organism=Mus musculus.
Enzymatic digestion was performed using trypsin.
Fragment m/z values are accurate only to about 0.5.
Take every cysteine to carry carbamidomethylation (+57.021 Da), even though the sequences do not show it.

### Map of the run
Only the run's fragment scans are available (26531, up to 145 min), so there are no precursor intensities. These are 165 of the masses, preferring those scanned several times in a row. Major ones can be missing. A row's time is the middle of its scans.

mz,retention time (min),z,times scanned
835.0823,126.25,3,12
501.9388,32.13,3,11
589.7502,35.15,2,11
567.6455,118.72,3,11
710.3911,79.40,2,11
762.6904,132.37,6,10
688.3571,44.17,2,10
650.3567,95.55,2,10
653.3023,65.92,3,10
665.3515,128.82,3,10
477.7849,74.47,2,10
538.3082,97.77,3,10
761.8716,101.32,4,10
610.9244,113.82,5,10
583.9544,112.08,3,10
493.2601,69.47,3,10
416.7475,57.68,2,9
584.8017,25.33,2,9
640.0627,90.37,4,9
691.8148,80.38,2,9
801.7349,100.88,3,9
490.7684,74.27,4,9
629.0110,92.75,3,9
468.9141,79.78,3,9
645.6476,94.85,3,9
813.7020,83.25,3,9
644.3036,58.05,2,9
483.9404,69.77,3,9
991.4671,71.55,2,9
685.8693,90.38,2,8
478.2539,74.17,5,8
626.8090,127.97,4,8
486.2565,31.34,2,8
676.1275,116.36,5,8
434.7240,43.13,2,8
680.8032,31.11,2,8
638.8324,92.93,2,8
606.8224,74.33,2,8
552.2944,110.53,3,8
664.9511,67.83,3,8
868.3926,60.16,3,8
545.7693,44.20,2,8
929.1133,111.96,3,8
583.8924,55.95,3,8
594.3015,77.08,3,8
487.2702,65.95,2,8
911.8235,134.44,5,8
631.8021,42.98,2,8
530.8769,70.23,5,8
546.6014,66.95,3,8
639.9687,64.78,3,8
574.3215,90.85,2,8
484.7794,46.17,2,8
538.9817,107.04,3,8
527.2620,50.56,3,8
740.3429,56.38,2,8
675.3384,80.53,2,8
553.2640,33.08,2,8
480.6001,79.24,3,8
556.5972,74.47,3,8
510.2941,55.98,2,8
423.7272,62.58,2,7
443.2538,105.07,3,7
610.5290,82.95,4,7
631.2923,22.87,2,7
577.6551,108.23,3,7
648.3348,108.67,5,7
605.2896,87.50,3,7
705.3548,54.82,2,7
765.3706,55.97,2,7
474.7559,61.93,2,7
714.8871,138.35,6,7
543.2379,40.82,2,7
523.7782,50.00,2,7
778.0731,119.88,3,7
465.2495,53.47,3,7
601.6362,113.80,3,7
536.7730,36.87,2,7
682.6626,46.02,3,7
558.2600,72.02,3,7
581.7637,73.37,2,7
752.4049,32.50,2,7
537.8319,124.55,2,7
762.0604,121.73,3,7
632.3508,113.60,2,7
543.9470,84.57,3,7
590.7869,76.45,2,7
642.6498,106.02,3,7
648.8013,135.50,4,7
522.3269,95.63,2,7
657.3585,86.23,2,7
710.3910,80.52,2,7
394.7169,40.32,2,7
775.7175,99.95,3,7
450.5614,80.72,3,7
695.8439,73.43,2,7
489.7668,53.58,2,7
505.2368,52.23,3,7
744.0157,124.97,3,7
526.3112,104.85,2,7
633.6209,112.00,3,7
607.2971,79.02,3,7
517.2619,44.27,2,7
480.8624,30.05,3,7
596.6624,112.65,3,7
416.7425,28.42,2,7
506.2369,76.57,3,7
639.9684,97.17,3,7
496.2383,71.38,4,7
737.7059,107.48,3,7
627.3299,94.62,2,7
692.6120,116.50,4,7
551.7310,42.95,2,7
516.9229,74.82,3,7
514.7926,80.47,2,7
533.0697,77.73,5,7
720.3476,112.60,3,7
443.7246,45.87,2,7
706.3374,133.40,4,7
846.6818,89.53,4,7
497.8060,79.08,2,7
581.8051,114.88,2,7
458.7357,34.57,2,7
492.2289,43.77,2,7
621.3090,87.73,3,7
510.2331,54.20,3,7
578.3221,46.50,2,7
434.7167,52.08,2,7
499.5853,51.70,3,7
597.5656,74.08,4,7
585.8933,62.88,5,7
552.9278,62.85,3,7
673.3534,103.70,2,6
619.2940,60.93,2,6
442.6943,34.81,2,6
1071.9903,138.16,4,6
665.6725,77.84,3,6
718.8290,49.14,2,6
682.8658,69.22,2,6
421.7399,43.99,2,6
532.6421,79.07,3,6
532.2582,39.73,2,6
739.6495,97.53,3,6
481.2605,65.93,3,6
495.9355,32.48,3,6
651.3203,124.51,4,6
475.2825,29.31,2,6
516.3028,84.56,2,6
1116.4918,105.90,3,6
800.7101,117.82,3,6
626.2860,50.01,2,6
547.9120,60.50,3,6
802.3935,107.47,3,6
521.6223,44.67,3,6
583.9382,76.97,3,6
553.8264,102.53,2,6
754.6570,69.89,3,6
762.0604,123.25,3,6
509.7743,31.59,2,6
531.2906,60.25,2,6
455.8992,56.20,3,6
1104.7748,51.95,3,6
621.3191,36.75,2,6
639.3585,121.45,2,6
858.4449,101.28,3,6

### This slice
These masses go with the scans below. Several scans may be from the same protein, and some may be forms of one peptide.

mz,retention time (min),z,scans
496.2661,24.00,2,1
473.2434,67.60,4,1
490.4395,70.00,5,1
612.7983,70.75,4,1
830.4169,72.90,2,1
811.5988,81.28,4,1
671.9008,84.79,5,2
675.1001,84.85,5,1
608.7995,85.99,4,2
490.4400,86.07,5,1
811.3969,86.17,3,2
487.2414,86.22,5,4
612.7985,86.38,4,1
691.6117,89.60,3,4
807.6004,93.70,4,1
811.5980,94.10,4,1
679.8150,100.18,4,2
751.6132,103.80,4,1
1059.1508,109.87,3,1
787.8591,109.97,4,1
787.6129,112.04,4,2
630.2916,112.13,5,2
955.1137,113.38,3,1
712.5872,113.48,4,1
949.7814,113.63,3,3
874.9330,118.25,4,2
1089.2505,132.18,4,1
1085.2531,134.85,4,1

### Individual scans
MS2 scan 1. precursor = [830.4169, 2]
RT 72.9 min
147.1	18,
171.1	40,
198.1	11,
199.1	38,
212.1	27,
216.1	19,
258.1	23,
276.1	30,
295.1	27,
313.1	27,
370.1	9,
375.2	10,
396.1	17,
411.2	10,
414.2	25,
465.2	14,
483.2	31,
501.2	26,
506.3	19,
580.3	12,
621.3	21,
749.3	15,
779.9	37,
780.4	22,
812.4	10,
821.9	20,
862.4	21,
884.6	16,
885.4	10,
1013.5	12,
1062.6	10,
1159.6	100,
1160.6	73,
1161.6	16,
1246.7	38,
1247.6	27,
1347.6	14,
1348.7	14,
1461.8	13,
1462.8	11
Fragment assignments:
  147.1 y1
  276.1 y2
  375.2 y3
  506.3 y4
  621.3 y5
  749.3 y6
  862.4 y7
  1062.6 y9
  1159.6 y10
  1246.7 y11
  1347.6 y12
  1461.8 y13
  779.9 y14^2
  199.1 b2
  313.1 b3
  414.2 b4
  501.2 b5
  258.1 y2-18
  295.1 b3-18
  396.1 b4-18
  483.2 b5-18
  580.3 b6-18
  171.1 a2
  1160.6 y10 13C
  1247.6 y11 13C
  1348.7 y12 13C
  1462.8 y13 13C
Suggested sequence: TPNTSPAELKDMVEK
P(correct): 0.99
From: Vitamin D-binding protein (Gc, P21614)

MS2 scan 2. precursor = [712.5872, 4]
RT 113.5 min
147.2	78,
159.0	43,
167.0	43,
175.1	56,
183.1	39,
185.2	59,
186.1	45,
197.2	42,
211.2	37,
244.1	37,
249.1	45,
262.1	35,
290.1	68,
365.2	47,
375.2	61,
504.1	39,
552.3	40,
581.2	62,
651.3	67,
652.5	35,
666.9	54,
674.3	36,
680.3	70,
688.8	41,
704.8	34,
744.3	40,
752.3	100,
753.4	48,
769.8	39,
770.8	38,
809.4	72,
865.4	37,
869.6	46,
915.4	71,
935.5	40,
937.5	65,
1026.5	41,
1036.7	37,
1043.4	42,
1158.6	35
Fragment assignments:
  175.1 y1
  262.1 y2
  375.2 y3
  504.1 y4
  651.3 y5
  752.3 y6
  915.4 y7
  1043.4 y8
  1158.6 y9
  211.2 b2
  249.1 b5^2
  680.3 b13^2
  744.3 b14^2
  183.1 a2
  652.5 y5 13C
  753.4 y6 13C
Suggested sequence: LPTGKDLCGQSTTQAMDQYTFELSR
P(correct): 0.99
From: Vitamin D-binding protein (Gc, P21614)

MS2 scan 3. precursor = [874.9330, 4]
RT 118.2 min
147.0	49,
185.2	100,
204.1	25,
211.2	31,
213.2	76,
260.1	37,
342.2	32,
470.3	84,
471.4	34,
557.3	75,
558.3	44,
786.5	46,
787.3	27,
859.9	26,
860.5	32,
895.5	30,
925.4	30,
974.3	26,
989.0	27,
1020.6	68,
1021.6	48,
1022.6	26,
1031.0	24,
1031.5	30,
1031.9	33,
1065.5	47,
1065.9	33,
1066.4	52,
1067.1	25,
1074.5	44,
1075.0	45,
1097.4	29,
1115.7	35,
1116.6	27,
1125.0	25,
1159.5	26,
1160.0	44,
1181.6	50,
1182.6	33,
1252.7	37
Fragment assignments:
  147.0 y1
  260.1 y2
  470.3 y4
  557.3 y5
  786.5 y7
  1020.6 y9
  213.2 b2
  342.2 b3
  1031.0 b17^2
  1074.5 b18^2
  1159.5 b20^2
  185.2 a2
  471.4 y4 13C
  787.3 y7 13C
  1021.6 y9 13C
Suggested sequence: VLEPTLKTLRECCDTQDSVACFSTQSPLLK
P(correct): 0.90
From: Vitamin D-binding protein (Gc, P21614)

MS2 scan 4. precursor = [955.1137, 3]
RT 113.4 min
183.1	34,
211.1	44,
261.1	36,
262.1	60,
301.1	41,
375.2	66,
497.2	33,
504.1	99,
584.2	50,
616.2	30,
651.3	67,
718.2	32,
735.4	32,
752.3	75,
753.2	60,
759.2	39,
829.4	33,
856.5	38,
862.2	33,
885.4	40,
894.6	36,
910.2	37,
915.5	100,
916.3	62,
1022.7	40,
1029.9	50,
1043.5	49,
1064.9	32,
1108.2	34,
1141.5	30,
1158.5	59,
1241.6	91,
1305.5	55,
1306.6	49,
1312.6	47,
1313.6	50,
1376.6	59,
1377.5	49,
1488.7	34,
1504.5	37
Compared with scan 2, the neutral mass is about 16.00 Da heavier. The peaks in common include scan 2's y2, y3, y4, y5, y6, y7, y8 and y9.
Fragment assignments:
  262.1 y2
  375.2 y3
  504.1 y4
  651.3 y5
  752.3 y6
  915.5 y7
  1043.5 y8
  1158.5 y9
  1305.5 y10
  1376.6 y11
  1504.5 y12
  211.1 b2
  497.2 b5
  885.4 b8
  183.1 a2
  916.3 y7 13C
  1306.6 y10 13C
  1377.5 y11 13C
Suggested sequence: LPTGKDLCGQSTTQAM[Oxidation]DQYTFELSR
P(correct): 0.99
From: Vitamin D-binding protein (Gc, P21614)

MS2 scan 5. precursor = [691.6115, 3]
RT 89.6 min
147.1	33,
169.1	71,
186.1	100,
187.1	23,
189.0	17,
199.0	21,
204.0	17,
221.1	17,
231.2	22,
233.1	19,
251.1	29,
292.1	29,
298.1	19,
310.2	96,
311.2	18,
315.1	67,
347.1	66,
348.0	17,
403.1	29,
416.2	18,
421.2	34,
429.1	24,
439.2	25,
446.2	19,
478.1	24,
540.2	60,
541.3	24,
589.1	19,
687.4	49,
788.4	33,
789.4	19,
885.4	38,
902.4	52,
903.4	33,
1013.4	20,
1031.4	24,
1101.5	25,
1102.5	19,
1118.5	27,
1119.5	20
Fragment assignments:
  147.1 y1
  310.2 y2
  439.2 y3
  540.2 y4
  687.4 y5
  788.4 y6
  902.4 y7
  1031.4 y8
  1118.5 y9
  186.1 b2
  315.1 b3
  446.2 b4
  478.1 b8^2
  292.1 y2-18
  421.2 y3-18
  885.4 y7-17
  1101.5 y9-17
  169.1 b2-17
  298.1 b3-17
  429.1 b4-17
  589.1 b5-17
  541.3 y4 13C
  789.4 y6 13C
  903.4 y7 13C
  1102.5 y9-17 13C
  1119.5 y9 13C
Suggested sequence: GQEMCADYSENTFTEYK
P(correct): 0.99
From: Vitamin D-binding protein (Gc, P21614)

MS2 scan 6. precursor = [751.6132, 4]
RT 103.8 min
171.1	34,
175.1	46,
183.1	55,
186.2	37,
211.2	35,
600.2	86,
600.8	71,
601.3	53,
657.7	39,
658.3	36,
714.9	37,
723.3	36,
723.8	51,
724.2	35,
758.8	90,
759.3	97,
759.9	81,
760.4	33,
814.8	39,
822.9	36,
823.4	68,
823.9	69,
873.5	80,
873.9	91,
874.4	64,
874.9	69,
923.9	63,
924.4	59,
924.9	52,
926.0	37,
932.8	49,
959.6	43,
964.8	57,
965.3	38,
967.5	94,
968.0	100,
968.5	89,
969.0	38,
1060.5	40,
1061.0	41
Fragment assignments:
  175.1 y1
  823.4 y13^2
  873.9 y14^2
  923.9 y15^2
  211.2 b2
  183.1 a2
Suggested sequence: LPTGKDLCGQSTTQAMDQYTFELSRR
P(correct): 0.90
From: Vitamin D-binding protein (Gc, P21614)

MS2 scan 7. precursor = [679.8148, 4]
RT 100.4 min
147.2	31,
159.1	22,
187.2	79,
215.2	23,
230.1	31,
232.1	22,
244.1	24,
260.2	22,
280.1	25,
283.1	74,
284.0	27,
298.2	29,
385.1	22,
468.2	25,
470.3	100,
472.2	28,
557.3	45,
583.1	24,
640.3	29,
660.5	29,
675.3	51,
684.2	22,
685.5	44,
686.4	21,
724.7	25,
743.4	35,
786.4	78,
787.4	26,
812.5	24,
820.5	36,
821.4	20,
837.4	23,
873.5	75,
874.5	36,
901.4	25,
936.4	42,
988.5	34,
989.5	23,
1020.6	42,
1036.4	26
Compared with scan 3, this peptide measures about 780.47 Da lighter. The peaks in common include scan 3's y1, y2, y4, y5, y7 and y9. Shifted by that mass, divided by the ion's charge: scan 3's b17^2 to 640.3 (b10^2 here), b18^2 to 684.2 (b11^2 here).
Fragment assignments:
  147.2 y1
  260.2 y2
  470.3 y4
  557.3 y5
  685.5 y6
  786.4 y7
  873.5 y8
  1020.6 y9
  215.2 b2
  820.5 b6
  468.2 b7^2
  1036.4 b8
  640.3 b10^2
  684.2 b11^2
  187.2 a2
  724.7 b12-17^2 or b12-18^2
  686.4 y6 13C
  787.4 y7 13C
  821.4 b6 13C
  874.5 y8 13C
Suggested sequence: TLRECCDTQDSVACFSTQSPLLK
P(correct): 0.99
From: Vitamin D-binding protein (Gc, P21614)

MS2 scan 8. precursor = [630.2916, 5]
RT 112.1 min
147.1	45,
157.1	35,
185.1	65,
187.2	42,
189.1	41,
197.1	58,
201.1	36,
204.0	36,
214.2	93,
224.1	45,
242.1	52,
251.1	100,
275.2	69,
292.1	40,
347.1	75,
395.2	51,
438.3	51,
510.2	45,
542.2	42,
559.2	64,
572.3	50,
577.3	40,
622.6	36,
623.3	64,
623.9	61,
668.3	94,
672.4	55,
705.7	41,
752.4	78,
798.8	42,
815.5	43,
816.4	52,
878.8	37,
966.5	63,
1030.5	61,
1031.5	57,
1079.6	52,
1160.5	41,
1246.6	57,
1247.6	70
Fragment assignments:
  147.1 y1
  275.2 y2
  438.3 y3
  668.3 y5
  815.5 y6
  1030.5 y8
  1246.6 y10
  798.8 y13^2
  878.8 y14^2
  242.1 b2
  577.3 b5
  559.2 b5-18
  672.4 b6-18
  214.2 a2
Suggested sequence: QLTSFIEKGQEMCADYSENTFTEYKK
P(correct): 0.99
From: Vitamin D-binding protein (Gc, P21614)

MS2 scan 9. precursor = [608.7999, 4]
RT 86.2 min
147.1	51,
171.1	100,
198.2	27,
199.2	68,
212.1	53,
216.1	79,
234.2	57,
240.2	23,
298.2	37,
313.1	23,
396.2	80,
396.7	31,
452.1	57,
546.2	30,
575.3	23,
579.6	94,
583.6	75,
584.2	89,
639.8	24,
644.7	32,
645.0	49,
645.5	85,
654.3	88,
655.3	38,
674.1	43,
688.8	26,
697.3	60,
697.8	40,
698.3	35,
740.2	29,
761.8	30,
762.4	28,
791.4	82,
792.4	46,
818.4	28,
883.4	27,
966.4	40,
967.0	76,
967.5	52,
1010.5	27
Relative to scan 1, the neutral mass is about 772.35 Da heavier. The peaks in common include scan 1's b2, b3 and y1.
Fragment assignments:
  147.1 y1
  234.2 y2
  452.1 y4
  654.3 y6
  791.4 y7
  639.8 y11^2
  697.3 y12^2
  761.8 y13^2
  818.4 y14^2
  967.0 y17^2
  645.0 y17^3
  199.2 b2
  313.1 b3
  171.1 a2
  883.4 a9
  396.2 b4-18 or y7^2
  655.3 y6 13C
  792.4 y7 13C
Suggested sequence: TPNTSPAELKDMVEKHSDFASK
P(correct): 0.99
From: Vitamin D-binding protein (Gc, P21614)

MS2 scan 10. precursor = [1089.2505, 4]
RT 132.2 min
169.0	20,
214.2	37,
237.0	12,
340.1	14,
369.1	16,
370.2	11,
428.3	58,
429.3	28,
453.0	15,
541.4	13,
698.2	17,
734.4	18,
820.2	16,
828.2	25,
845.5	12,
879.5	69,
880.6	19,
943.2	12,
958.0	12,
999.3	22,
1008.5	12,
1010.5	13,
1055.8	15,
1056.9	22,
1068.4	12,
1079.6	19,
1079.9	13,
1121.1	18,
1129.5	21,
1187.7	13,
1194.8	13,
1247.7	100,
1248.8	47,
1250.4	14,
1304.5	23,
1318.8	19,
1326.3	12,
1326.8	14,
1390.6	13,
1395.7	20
Fragment assignments:
  428.3 y4
  541.4 y5
  879.5 y8
  1008.5 y9
  1079.6 y10
  1247.7 y12
  734.4 b6
  828.2 b13^2
  999.3 b16^2
  1129.5 b18^2
  845.5 b7-18
  880.6 y8 13C
  1248.8 y12 13C
Suggested sequence: KNSKFEECCQENTPMNIFMCTYFM[Oxidation]PAAEPLQLPAIK
P(correct): 0.65
Competing matches: KNSKFEECCQENTPMNIFM[Oxidation]CTYFMPAAEPLQLPAIK, 0.25
The doubt is over which residue is modified.
From: Vitamin D-binding protein (Gc, P21614)

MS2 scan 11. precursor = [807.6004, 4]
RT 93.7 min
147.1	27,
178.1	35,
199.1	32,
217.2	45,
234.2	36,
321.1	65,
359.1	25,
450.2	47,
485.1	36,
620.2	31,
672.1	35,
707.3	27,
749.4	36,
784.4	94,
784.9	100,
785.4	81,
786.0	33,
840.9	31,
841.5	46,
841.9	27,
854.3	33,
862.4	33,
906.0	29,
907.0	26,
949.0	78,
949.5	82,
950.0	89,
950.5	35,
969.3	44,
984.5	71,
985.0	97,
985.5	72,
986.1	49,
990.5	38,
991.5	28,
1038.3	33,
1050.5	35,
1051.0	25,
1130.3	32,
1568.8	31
Fragment assignments:
  147.1 y1
  234.2 y2
  749.4 y6
  862.4 y7
  990.5 y8
  784.9 y13^2
  840.9 y14^2
  949.5 y16^2
  985.0 y17^2
  1050.5 y18^2
  1130.3 y19^2
  321.1 b2
  450.2 b3
  854.3 b7
  969.3 b8
  620.2 b5-18
  707.3 b6-18
  991.5 y8 13C
Suggested sequence: CCESTSEDCMASELPEHTIKICQNLSK
P(correct): 0.99
From: Vitamin D-binding protein (Gc, P21614)

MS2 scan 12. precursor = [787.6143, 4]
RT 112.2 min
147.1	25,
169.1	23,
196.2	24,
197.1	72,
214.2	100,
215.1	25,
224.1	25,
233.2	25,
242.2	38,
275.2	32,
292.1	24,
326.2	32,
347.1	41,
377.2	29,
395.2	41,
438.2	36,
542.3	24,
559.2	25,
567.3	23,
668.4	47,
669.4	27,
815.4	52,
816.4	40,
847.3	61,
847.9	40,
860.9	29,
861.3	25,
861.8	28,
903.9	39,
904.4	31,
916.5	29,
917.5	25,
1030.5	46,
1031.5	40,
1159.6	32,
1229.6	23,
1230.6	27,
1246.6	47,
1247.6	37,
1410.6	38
Same neutral mass as scan 8, at another charge and at about the same time. Shared peaks include that scan's b2, y1, y2, y3, y5, y6, y8 and y10.
Fragment assignments:
  147.1 y1
  275.2 y2
  438.2 y3
  567.3 y4
  668.4 y5
  815.4 y6
  916.5 y7
  1030.5 y8
  1159.6 y9
  1246.6 y10
  242.2 b2
  224.1 b2-18
  326.2 b3-17
  559.2 b5-18
  860.9 b15-18^2
  214.2 a2
  1229.6 y20^2 or y10-17
  669.4 y5 13C
  1247.6 y10 13C
Suggested sequence: QLTSFIEKGQEMCADYSENTFTEYKK
P(correct): 0.90
From: Vitamin D-binding protein (Gc, P21614)

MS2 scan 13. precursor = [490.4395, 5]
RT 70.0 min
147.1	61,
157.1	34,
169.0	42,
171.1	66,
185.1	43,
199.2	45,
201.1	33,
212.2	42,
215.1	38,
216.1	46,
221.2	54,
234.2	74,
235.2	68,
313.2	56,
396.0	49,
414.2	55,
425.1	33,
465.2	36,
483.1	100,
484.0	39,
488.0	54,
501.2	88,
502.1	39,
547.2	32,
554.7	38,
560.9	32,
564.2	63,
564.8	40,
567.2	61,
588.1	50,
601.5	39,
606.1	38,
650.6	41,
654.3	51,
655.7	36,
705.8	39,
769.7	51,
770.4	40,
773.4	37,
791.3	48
Relative to scan 9, the neutral mass is about 15.99 Da heavier. The peaks in common include scan 9's b2, b3, y1, y2, y6 and y7. Moved by the same mass, divided by the ion's charge: that scan's y12^2 to 705.8, y13^2 to 769.7.
Fragment assignments:
  147.1 y1
  234.2 y2
  567.2 y5
  654.3 y6
  791.3 y7
  705.8 y12^2
  769.7 y13^2
  199.2 b2
  313.2 b3
  414.2 b4
  501.2 b5
  171.1 a2
  502.1 b5 13C
Suggested sequence: TPNTSPAELKDM[Oxidation]VEKHSDFASK
P(correct): 0.99
From: Vitamin D-binding protein (Gc, P21614)

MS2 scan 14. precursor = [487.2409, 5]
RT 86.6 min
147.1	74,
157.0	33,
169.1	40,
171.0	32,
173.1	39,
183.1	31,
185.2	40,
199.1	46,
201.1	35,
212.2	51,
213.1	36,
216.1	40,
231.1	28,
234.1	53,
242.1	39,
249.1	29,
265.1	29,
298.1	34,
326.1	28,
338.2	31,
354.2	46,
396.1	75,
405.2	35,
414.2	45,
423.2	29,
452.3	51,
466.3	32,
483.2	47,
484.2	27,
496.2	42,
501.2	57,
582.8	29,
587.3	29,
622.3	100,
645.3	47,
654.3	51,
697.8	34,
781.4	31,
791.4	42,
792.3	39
The same neutral mass as scan 9, in a different charge state and at about the same time. The peaks in common include that scan's b2, y1, y2, y4, y6 and y7.
Fragment assignments:
  147.1 y1
  234.1 y2
  452.3 y4
  654.3 y6
  791.4 y7
  199.1 b2
  414.2 b4
  501.2 b5
  582.8 y15-18^3
  171.0 a2
  396.1 b4-18 or y7^2
Suggested sequence: TPNTSPAELKDMVEKHSDFASK
P(correct): 0.90
From: Vitamin D-binding protein (Gc, P21614)

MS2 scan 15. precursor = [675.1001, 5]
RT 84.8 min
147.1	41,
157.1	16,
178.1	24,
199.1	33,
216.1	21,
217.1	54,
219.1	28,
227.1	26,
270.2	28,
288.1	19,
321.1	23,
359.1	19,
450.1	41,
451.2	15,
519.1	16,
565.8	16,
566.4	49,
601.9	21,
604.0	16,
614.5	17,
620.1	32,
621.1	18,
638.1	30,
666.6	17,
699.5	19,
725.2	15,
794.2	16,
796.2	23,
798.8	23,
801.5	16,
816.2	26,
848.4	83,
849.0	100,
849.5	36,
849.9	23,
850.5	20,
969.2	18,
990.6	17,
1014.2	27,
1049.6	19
Relative to scan 11, this peptide measures about 144.09 Da heavier. The peaks in common include that scan's b2, b3 and y1.
Fragment assignments:
  147.1 y1
  359.1 y6^2
  990.6 y8
  848.4 y14^2
  566.4 y14^3
  604.0 y15^3
  321.1 b2
  450.1 b3
  638.1 b5
  725.2 b6
  519.1 b4-18
  620.1 b5-18
  699.5 y6-18 or y18^3
  451.2 b3 13C
Suggested sequence: CCESTSEDCM[Oxidation]ASELPEHTIKICQNLSKK
P(correct): 0.90
From: Vitamin D-binding protein (Gc, P21614)

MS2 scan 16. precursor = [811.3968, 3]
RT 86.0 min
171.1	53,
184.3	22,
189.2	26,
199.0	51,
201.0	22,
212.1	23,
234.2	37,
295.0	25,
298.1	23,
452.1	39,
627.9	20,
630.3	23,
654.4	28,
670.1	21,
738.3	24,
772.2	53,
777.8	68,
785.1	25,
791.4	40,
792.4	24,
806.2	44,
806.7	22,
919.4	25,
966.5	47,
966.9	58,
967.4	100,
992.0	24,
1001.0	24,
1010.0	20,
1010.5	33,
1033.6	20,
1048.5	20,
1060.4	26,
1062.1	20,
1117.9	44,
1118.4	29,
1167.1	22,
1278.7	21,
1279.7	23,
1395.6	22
The same neutral mass as scan 14, at another charge. Recurring here: that scan's b2, y2, y4, y6 and y7.
Fragment assignments:
  234.2 y2
  452.1 y4
  654.4 y6
  791.4 y7
  919.4 y8
  1048.5 y9
  1278.7 y11
  966.9 y17^2
  1010.0 y18^2
  1060.4 y19^2
  1117.9 y20^2
  777.8 y21^3
  199.0 b2
  1001.0 y18-18^2
  295.0 b3-18
  171.1 a2
  792.4 y7 13C
Suggested sequence: TPNTSPAELKDMVEKHSDFASK
P(correct): 0.99
From: Vitamin D-binding protein (Gc, P21614)

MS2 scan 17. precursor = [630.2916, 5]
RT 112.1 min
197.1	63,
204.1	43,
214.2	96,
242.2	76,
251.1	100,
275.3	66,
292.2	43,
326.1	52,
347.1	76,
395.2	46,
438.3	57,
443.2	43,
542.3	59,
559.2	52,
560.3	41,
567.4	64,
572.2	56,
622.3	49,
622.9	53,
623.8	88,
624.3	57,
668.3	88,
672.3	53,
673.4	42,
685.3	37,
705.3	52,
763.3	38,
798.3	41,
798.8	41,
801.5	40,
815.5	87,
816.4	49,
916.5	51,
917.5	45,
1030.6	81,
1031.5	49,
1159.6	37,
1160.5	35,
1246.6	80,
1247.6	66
The same precursor as scan 8 and at about the same time. Shared peaks include scan 8's b2, y2, y3, y5, y6, y8, y10 and y13^2.
Fragment assignments:
  275.3 y2
  438.3 y3
  567.4 y4
  668.3 y5
  815.5 y6
  916.5 y7
  1030.6 y8
  1159.6 y9
  1246.6 y10
  798.3 y13^2
  242.2 b2
  801.5 b7-18
  214.2 a2
  816.4 y6 13C
  1031.5 y8 13C
  1247.6 y10 13C
Suggested sequence: QLTSFIEKGQEMCADYSENTFTEYKK
P(correct): 0.99
From: Vitamin D-binding protein (Gc, P21614)

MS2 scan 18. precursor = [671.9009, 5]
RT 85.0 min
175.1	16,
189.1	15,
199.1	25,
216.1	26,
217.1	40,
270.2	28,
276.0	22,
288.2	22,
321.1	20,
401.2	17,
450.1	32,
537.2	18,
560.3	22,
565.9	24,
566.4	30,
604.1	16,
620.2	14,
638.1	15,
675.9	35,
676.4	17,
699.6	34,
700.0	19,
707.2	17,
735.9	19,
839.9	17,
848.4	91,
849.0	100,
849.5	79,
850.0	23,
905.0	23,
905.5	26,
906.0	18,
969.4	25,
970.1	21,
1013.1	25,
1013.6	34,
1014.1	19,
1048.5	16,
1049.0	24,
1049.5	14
Relative to scan 15, this peptide measures about 16.00 Da lighter. Shared peaks include that scan's b2, b3, b5 and y15^3.
Fragment assignments:
  849.0 y14^2
  905.0 y15^2
  604.1 y15^3
  1013.1 y17^2
  675.9 y17^3
  1049.0 y18^2
  699.6 y18^3
  321.1 b2
  450.1 b3
  537.2 b4
  638.1 b5
  969.4 b8
  620.2 b5-18
  707.2 b6-18
Suggested sequence: CCESTSEDCMASELPEHTIKICQNLSKK
P(correct): 0.90
From: Vitamin D-binding protein (Gc, P21614)

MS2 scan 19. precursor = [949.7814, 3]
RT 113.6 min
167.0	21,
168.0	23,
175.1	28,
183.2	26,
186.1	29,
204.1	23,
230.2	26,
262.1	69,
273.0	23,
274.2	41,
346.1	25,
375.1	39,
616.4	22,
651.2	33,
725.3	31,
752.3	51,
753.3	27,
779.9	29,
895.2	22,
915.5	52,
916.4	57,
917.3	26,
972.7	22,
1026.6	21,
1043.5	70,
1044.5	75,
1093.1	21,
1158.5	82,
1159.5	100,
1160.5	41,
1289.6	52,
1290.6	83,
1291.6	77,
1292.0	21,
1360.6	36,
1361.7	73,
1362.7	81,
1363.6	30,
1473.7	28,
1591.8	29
The same neutral mass as scan 2, at another charge and at about the same time. Shared peaks include that scan's y1, y2, y3, y5, y6, y7, y8 and y9.
Fragment assignments:
  175.1 y1
  262.1 y2
  375.1 y3
  651.2 y5
  752.3 y6
  915.5 y7
  1043.5 y8
  1158.5 y9
  1289.6 y10
  1360.6 y11
  725.3 b7
  779.9 b15^2
  1026.6 y8-17
  183.2 a2
  753.3 y6 13C
Suggested sequence: LPTGKDLCGQSTTQAMDQYTFELSR
P(correct): 0.90
From: Vitamin D-binding protein (Gc, P21614)

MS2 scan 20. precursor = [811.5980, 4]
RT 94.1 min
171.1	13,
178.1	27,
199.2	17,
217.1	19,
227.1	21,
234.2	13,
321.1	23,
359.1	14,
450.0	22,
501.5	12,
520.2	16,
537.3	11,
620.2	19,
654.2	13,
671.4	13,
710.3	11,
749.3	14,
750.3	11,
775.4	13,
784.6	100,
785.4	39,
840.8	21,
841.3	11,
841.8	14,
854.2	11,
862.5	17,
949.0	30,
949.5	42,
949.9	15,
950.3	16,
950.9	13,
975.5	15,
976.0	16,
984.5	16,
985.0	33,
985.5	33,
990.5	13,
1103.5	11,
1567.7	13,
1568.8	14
Compared with scan 11, the neutral mass is about 15.99 Da heavier. The peaks in common include scan 11's y2, y6, y7, y8, y13^2, y14^2, y16^2 and y17^2.
Fragment assignments:
  234.2 y2
  749.3 y6
  862.5 y7
  990.5 y8
  1103.5 y9
  671.4 y11^2
  1567.7 y13
  784.6 y13^2
  841.3 y14^2
  949.5 y16^2
  985.0 y17^2
  321.1 b2
  450.0 b3
  537.3 b4
  854.2 b7
  217.1 y2-17
  775.4 y13-18^2
  620.2 b5-18
  975.5 y17-18^2 or y25^3
  1568.8 y13 13C
Suggested sequence: CCESTSEDCM[Oxidation]ASELPEHTIKICQNLSK
P(correct): 0.99
From: Vitamin D-binding protein (Gc, P21614)

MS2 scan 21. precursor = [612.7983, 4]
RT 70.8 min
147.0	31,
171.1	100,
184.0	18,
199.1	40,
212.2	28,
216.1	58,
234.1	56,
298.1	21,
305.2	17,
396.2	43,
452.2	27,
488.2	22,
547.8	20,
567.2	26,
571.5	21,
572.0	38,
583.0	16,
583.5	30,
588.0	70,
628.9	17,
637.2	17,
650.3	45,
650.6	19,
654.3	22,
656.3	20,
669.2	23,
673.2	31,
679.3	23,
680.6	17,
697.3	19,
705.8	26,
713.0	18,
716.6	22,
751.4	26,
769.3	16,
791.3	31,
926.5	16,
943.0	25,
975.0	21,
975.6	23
The same neutral mass as scan 13, in a different charge state. Shared peaks include that scan's b2, y1, y2, y5, y6, y7 and y13^2.
Fragment assignments:
  147.0 y1
  234.1 y2
  305.2 y3
  452.2 y4
  567.2 y5
  654.3 y6
  791.3 y7
  769.3 y13^2
  975.0 y17^2
  650.3 y17^3
  679.3 y18^3
  713.0 y19^3
  199.1 b2
  669.2 b7
  216.1 y2-18
  637.2 y6-17
  171.1 a2
  396.2 b4-18 or y7^2
Suggested sequence: TPNTSPAELKDM[Oxidation]VEKHSDFASK
P(correct): 0.99
From: Vitamin D-binding protein (Gc, P21614)

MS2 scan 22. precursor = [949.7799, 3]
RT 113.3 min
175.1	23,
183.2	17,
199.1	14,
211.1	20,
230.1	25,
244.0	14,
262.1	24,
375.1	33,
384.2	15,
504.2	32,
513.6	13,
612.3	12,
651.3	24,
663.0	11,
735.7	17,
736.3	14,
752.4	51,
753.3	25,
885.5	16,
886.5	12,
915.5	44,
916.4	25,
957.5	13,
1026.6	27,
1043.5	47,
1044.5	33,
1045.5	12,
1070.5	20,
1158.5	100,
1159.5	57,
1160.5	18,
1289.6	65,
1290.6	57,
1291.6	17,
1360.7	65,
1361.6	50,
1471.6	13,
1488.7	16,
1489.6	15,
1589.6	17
The same neutral mass as scan 2, in a different charge state and at about the same time. Shared peaks include scan 2's y2, y3, y4, y5, y6, y7, y8 and y9.
Fragment assignments:
  175.1 y1
  262.1 y2
  375.1 y3
  504.2 y4
  651.3 y5
  752.4 y6
  915.5 y7
  1043.5 y8
  1158.5 y9
  1289.6 y10
  1360.7 y11
  1488.7 y12
  1589.6 y13
  211.1 b2
  612.3 b6
  885.5 b8
  1070.5 b10
  244.0 y2-18
  1026.6 y8-17
  1471.6 y12-17
  183.2 a2
  753.3 y6 13C
  916.4 y7 13C
  1044.5 y8 13C
  1159.5 y9 13C
  1290.6 y10 13C
  1361.6 y11 13C
  1489.6 y12 13C
Suggested sequence: LPTGKDLCGQSTTQAMDQYTFELSR
P(correct): 0.99
From: Vitamin D-binding protein (Gc, P21614)

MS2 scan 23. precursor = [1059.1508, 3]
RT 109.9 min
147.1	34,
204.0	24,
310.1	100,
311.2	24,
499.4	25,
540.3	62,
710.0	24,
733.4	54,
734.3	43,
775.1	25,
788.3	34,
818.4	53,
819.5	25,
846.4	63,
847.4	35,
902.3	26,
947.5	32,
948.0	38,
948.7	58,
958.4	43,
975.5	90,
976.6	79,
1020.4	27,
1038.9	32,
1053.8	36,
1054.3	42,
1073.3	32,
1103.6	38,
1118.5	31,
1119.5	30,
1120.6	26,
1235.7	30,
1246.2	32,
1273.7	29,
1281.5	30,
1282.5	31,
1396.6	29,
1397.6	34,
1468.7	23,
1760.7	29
Relative to scan 5, the neutral mass is about 1102.62 Da heavier. Shared peaks include that scan's y1, y2, y4, y6, y7 and y9.
Fragment assignments:
  147.1 y1
  310.1 y2
  540.3 y4
  788.3 y6
  902.3 y7
  1118.5 y9
  1281.5 y10
  1396.6 y11
  499.4 b4
  733.4 b6
  846.4 b7
  975.5 b8
  1103.6 b9
  775.1 b13^2
  948.0 b16^2
  1073.3 b18^2
  1020.4 b17-18^2
  847.4 b7 13C
Suggested sequence: RQLTSFIEKGQEMCADYSENTFTEYK
P(correct): 0.99
From: Vitamin D-binding protein (Gc, P21614)

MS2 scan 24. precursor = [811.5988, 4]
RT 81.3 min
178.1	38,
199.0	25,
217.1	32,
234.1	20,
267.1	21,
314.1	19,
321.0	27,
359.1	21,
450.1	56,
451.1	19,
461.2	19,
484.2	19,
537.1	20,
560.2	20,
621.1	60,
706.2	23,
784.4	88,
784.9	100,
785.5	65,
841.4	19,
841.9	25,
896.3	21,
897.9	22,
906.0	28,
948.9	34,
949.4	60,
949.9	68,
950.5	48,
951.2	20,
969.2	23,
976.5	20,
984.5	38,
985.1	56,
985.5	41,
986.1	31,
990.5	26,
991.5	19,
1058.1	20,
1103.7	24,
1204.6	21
The same precursor as scan 20, but 13 min earlier. Shared peaks include scan 20's b4, y2, y8, y9, y13^2, y14^2, y16^2 and y17^2.
Fragment assignments:
  234.1 y2
  461.2 y4
  990.5 y8
  1103.7 y9
  1204.6 y10
  784.9 y13^2
  841.4 y14^2
  949.4 y16^2
  984.5 y17^2
  1058.1 y18^2
  321.0 b2
  450.1 b3
  537.1 b4
  969.2 b8
  217.1 y2-17
  951.2 b8-18
  451.1 b3 13C
  991.5 y8 13C
Suggested sequence: CCESTSEDCM[Oxidation]ASELPEHTIKICQNLSK
P(correct): 0.99
From: Vitamin D-binding protein (Gc, P21614)

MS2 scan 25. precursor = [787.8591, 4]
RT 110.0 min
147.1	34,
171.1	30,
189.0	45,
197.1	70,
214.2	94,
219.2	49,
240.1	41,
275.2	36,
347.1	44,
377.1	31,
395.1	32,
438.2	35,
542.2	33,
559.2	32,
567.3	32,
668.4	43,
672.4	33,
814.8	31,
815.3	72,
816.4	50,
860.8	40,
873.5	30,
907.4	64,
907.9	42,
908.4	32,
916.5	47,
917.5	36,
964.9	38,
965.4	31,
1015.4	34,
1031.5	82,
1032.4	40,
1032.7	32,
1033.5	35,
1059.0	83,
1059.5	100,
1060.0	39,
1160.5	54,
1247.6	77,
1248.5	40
Compared with scan 12, the neutral mass is about 0.98 Da heavier. Recurring here: scan 12's y1, y2, y3, y4, y5, y6 and y7.
Fragment assignments:
  147.1 y1
  275.2 y2
  438.2 y3
  567.3 y4
  668.4 y5
  815.3 y6
  916.5 y7
  1031.5 y8
  1160.5 y9
  1247.6 y10
  1059.5 b18^2
  672.4 b6-18
  214.2 a2
  1032.4 y8 13C
  1248.5 y10 13C
Suggested sequence: QLTSFIEKGQEMCADYSEN[Deamidated]TFTEYKK
P(correct): 0.85
Competing matches: something else, 0.15
From: Vitamin D-binding protein (Gc, P21614)

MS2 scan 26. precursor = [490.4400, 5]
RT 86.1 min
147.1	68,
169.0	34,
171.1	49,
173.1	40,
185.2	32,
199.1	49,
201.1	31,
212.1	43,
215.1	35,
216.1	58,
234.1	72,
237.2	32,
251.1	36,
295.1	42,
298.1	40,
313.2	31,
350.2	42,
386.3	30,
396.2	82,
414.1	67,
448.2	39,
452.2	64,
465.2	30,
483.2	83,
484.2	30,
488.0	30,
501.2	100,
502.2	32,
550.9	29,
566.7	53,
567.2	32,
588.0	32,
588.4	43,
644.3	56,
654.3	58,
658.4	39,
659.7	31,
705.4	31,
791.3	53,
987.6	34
Same neutral mass as scan 21, in a different charge state, but 15 min later. The peaks in common include that scan's b2, y1, y2, y4, y5, y6 and y7.
Fragment assignments:
  147.1 y1
  234.1 y2
  452.2 y4
  567.2 y5
  654.3 y6
  791.3 y7
  705.4 y12^2
  550.9 y14^3
  199.1 b2
  313.2 b3
  414.1 b4
  501.2 b5
  295.1 b3-18
  483.2 b5-18
  171.1 a2
  386.3 a4
  396.2 b4-18 or y7^2
  502.2 b5 13C
Suggested sequence: TPNTSPAELKDM[Oxidation]VEKHSDFASK
P(correct): 0.99
From: Vitamin D-binding protein (Gc, P21614)

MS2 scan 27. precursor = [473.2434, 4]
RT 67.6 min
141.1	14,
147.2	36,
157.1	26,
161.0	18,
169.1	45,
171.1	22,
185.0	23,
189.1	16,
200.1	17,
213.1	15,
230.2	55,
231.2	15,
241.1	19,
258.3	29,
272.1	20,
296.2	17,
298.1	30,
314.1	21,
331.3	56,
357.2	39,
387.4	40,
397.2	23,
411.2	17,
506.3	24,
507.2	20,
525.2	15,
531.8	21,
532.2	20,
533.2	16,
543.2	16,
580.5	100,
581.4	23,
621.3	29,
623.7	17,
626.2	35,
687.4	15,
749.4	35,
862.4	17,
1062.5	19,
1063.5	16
Against scan 1, the neutral mass is about 230.13 Da heavier. Recurring here: scan 1's y1, y4, y5, y6, y7 and y9. Shifted by that mass: scan 1's b3 to 543.2 (b5 here).
Fragment assignments:
  147.2 y1
  506.3 y4
  621.3 y5
  749.4 y6
  862.4 y7
  1062.5 y9
  531.8 y9^2
  580.5 y10^2
  387.4 y10^3
  623.7 y11^2
  230.2 b2
  331.3 b3
  543.2 b5
  272.1 b5^2
  213.1 b2-17
  411.2 b4-17
  1063.5 y9 13C
Suggested sequence: TKTPN[Deamidated]TSPAELKDMVEK
P(correct): 0.95
From: Vitamin D-binding protein (Gc, P21614)

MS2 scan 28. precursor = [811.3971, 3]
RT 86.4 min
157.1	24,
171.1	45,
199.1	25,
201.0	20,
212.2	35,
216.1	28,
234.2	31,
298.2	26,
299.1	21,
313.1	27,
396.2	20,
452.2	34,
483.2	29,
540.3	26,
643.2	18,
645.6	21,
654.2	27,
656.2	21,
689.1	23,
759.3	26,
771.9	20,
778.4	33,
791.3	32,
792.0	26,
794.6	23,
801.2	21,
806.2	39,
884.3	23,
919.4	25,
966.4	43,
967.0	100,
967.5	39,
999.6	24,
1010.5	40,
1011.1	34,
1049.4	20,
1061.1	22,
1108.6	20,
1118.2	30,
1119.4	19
Same precursor as scan 16 and at about the same time. Recurring here: that scan's b2, y2, y4, y6, y7, y8, y17^2 and y18^2.
Fragment assignments:
  234.2 y2
  452.2 y4
  654.2 y6
  791.3 y7
  919.4 y8
  967.0 y17^2
  1010.5 y18^2
  199.1 b2
  313.1 b3
  157.1 b3^2
  643.2 b12^2
  216.1 y2-18
  1108.6 y20-18^2
  483.2 b5-18
  171.1 a2
  396.2 b4-18 or y7^2
Suggested sequence: TPNTSPAELKDMVEKHSDFASK
P(correct): 0.90
From: Vitamin D-binding protein (Gc, P21614)

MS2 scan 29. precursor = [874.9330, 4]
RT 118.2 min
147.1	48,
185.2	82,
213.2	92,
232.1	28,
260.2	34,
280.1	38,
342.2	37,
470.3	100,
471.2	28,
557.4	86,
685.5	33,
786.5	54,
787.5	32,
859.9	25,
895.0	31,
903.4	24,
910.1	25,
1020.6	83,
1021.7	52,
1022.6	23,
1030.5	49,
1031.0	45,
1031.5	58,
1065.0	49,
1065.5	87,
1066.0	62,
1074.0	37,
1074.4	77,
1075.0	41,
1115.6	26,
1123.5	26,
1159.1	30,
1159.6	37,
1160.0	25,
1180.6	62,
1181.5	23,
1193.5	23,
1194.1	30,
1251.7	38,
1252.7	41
Same precursor as scan 3 and at about the same time. Shared peaks include that scan's b18^2, b20^2, y1, y2, y4, y5, y7 and y9.
Fragment assignments:
  147.1 y1
  260.2 y2
  470.3 y4
  557.4 y5
  685.5 y6
  786.5 y7
  1020.6 y9
  1180.6 y10
  1251.7 y11
  213.2 b2
  342.2 b3
  1030.5 b17^2
  1074.4 b18^2
  1123.5 b19^2
  1159.1 b20^2
  1065.0 b18-18^2
  185.2 a2
  471.2 y4 13C
  787.5 y7 13C
  1021.7 y9 13C
  1181.5 y10 13C
Suggested sequence: VLEPTLKTLRECCDTQDSVACFSTQSPLLK
P(correct): 0.90
From: Vitamin D-binding protein (Gc, P21614)

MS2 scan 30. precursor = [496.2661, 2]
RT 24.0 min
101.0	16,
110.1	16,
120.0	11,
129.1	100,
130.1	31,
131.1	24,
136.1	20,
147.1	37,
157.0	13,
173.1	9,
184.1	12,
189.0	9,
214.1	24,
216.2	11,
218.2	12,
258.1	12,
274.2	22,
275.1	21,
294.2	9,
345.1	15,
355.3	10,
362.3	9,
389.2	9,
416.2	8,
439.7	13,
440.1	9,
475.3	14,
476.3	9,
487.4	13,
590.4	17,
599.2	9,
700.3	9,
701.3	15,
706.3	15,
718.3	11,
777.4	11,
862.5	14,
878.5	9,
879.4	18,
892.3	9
Fragment assignments:
  147.1 y1
  275.1 y2
  362.3 y3
  475.3 y4
  590.4 y5
  718.3 y6
  878.5 y7
  439.7 y7^2
  274.2 b2
  129.1 y1-18
  258.1 y2-17
  345.1 y3-17
  701.3 y6-17
  700.3 y6-18 or b6-17
  487.4 parent-18^2
Suggested sequence: ICQN[Deamidated]LSKK
P(correct): 0.95
From: Vitamin D-binding protein (Gc, P21614)

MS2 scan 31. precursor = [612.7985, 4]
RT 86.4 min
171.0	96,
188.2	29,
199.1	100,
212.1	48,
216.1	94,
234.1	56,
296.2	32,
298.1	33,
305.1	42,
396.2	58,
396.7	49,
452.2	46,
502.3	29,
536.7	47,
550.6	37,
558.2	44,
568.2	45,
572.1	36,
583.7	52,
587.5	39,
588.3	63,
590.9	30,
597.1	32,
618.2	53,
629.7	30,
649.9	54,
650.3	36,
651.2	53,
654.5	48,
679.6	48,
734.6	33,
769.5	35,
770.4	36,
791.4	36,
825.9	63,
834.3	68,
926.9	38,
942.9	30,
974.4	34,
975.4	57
Same precursor as scan 21, but 16 min later. Shared peaks include that scan's b2, y2, y3, y4, y7 and y13^2.
Fragment assignments:
  234.1 y2
  305.1 y3
  452.2 y4
  791.4 y7
  769.5 y13^2
  825.9 y14^2
  974.4 y17^2
  199.1 b2
  171.0 a2
  396.2 b4-18 or y7^2
Suggested sequence: TPNTSPAELKDM[Oxidation]VEKHSDFASK
P(correct): 0.90
From: Vitamin D-binding protein (Gc, P21614)

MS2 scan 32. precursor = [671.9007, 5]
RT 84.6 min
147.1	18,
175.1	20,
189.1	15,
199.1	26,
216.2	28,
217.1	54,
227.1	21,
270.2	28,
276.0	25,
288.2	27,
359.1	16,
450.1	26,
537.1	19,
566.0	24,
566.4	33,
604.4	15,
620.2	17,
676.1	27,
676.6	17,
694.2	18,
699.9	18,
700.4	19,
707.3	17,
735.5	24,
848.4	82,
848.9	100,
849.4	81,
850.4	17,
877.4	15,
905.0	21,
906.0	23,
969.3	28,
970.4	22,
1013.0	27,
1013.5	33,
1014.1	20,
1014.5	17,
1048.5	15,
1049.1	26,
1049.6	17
Same precursor as scan 18 and at about the same time. Recurring here: scan 18's b3, b4, b8, y14^2, y15^2, y17^2, y17^3 and y18^2.
Fragment assignments:
  147.1 y1
  877.4 y7
  735.5 y12^2
  848.9 y14^2
  566.4 y14^3
  905.0 y15^2
  1013.5 y17^2
  676.1 y17^3
  1049.1 y18^2
  450.1 b3
  537.1 b4
  969.3 b8
  700.4 y6-17
  620.2 b5-18
  707.3 b6-18
  970.4 b8 13C
Suggested sequence: CCESTSEDCMASELPEHTIKICQNLSKK
P(correct): 0.90
From: Vitamin D-binding protein (Gc, P21614)

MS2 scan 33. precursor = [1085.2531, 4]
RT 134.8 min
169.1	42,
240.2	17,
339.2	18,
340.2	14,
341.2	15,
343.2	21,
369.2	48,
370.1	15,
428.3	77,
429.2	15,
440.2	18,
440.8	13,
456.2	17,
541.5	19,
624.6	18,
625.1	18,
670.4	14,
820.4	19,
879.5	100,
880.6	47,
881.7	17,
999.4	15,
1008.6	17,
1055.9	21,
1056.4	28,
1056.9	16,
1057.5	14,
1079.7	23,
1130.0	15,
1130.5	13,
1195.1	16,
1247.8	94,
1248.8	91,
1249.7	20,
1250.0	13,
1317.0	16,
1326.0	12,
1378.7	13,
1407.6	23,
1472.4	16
Fragment assignments:
  428.3 y4
  541.5 y5
  879.5 y8
  1008.6 y9
  1079.7 y10
  1247.8 y12
  624.6 y12^2
  1378.7 y13
  999.4 b16^2
  1056.4 b17^2
  1195.1 b19^2
  1326.0 b21^2
  440.2 b4-18 or y8^2
  1317.0 b21-17^2 or b21-18^2
  429.2 y4 13C
  880.6 y8 13C
  1248.8 y12 13C
Suggested sequence: KNSKFEECCQENTPMNIFMCTYFMPAAEPLQLPAIK
P(correct): 0.90
From: Vitamin D-binding protein (Gc, P21614)

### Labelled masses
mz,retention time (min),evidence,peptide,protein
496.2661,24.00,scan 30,ICQN[Deamidated]LSKK,Gc
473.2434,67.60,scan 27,TKTPN[Deamidated]TSPAELKDMVEK,Gc
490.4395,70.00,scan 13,TPNTSPAELKDM[Oxidation]VEKHSDFASK,Gc
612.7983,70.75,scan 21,TPNTSPAELKDM[Oxidation]VEKHSDFASK,Gc
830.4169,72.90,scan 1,TPNTSPAELKDMVEK,Gc
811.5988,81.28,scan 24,CCESTSEDCM[Oxidation]ASELPEHTIKICQNLSK,Gc
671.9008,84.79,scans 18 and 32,CCESTSEDCMASELPEHTIKICQNLSKK,Gc
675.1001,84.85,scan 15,CCESTSEDCM[Oxidation]ASELPEHTIKICQNLSKK,Gc
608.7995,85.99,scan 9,TPNTSPAELKDMVEKHSDFASK,Gc
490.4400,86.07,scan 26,TPNTSPAELKDM[Oxidation]VEKHSDFASK,Gc
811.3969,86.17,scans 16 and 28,TPNTSPAELKDMVEKHSDFASK,Gc
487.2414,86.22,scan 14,TPNTSPAELKDMVEKHSDFASK,Gc
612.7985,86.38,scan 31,TPNTSPAELKDM[Oxidation]VEKHSDFASK,Gc
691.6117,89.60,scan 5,GQEMCADYSENTFTEYK,Gc
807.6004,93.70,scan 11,CCESTSEDCMASELPEHTIKICQNLSK,Gc
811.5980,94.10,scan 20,CCESTSEDCM[Oxidation]ASELPEHTIKICQNLSK,Gc
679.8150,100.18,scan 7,TLRECCDTQDSVACFSTQSPLLK,Gc
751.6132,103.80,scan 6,LPTGKDLCGQSTTQAMDQYTFELSRR,Gc
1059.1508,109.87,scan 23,RQLTSFIEKGQEMCADYSENTFTEYK,Gc
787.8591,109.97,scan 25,QLTSFIEKGQEMCADYSEN[Deamidated]TFTEYKK,Gc
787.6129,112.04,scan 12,QLTSFIEKGQEMCADYSENTFTEYKK,Gc
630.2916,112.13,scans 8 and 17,QLTSFIEKGQEMCADYSENTFTEYKK,Gc
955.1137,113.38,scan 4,LPTGKDLCGQSTTQAM[Oxidation]DQYTFELSR,Gc
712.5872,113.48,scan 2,LPTGKDLCGQSTTQAMDQYTFELSR,Gc
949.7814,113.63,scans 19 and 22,LPTGKDLCGQSTTQAMDQYTFELSR,Gc
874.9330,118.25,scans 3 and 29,VLEPTLKTLRECCDTQDSVACFSTQSPLLK,Gc
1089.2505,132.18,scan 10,KNSKFEECCQENTPMNIFMCTYFM[Oxidation]PAAEPLQLPAIK (site uncertain),Gc
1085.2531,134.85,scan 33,KNSKFEECCQENTPMNIFMCTYFMPAAEPLQLPAIK,Gc

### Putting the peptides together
- Scans 1, 2, 3, 4, 5, 6, 7, 8, 9, 10, 11, 12, 13, 14, 15, 16, 17, 18, 19, 20, 21, 22, 23, 24, 25, 26, 27, 28, 29, 30, 31, 32 and 33: 14 peptides of Vitamin D-binding protein (Gc, P21614). These scans cover residues 265-353, 364-420 and 428-451 of its 476 residues.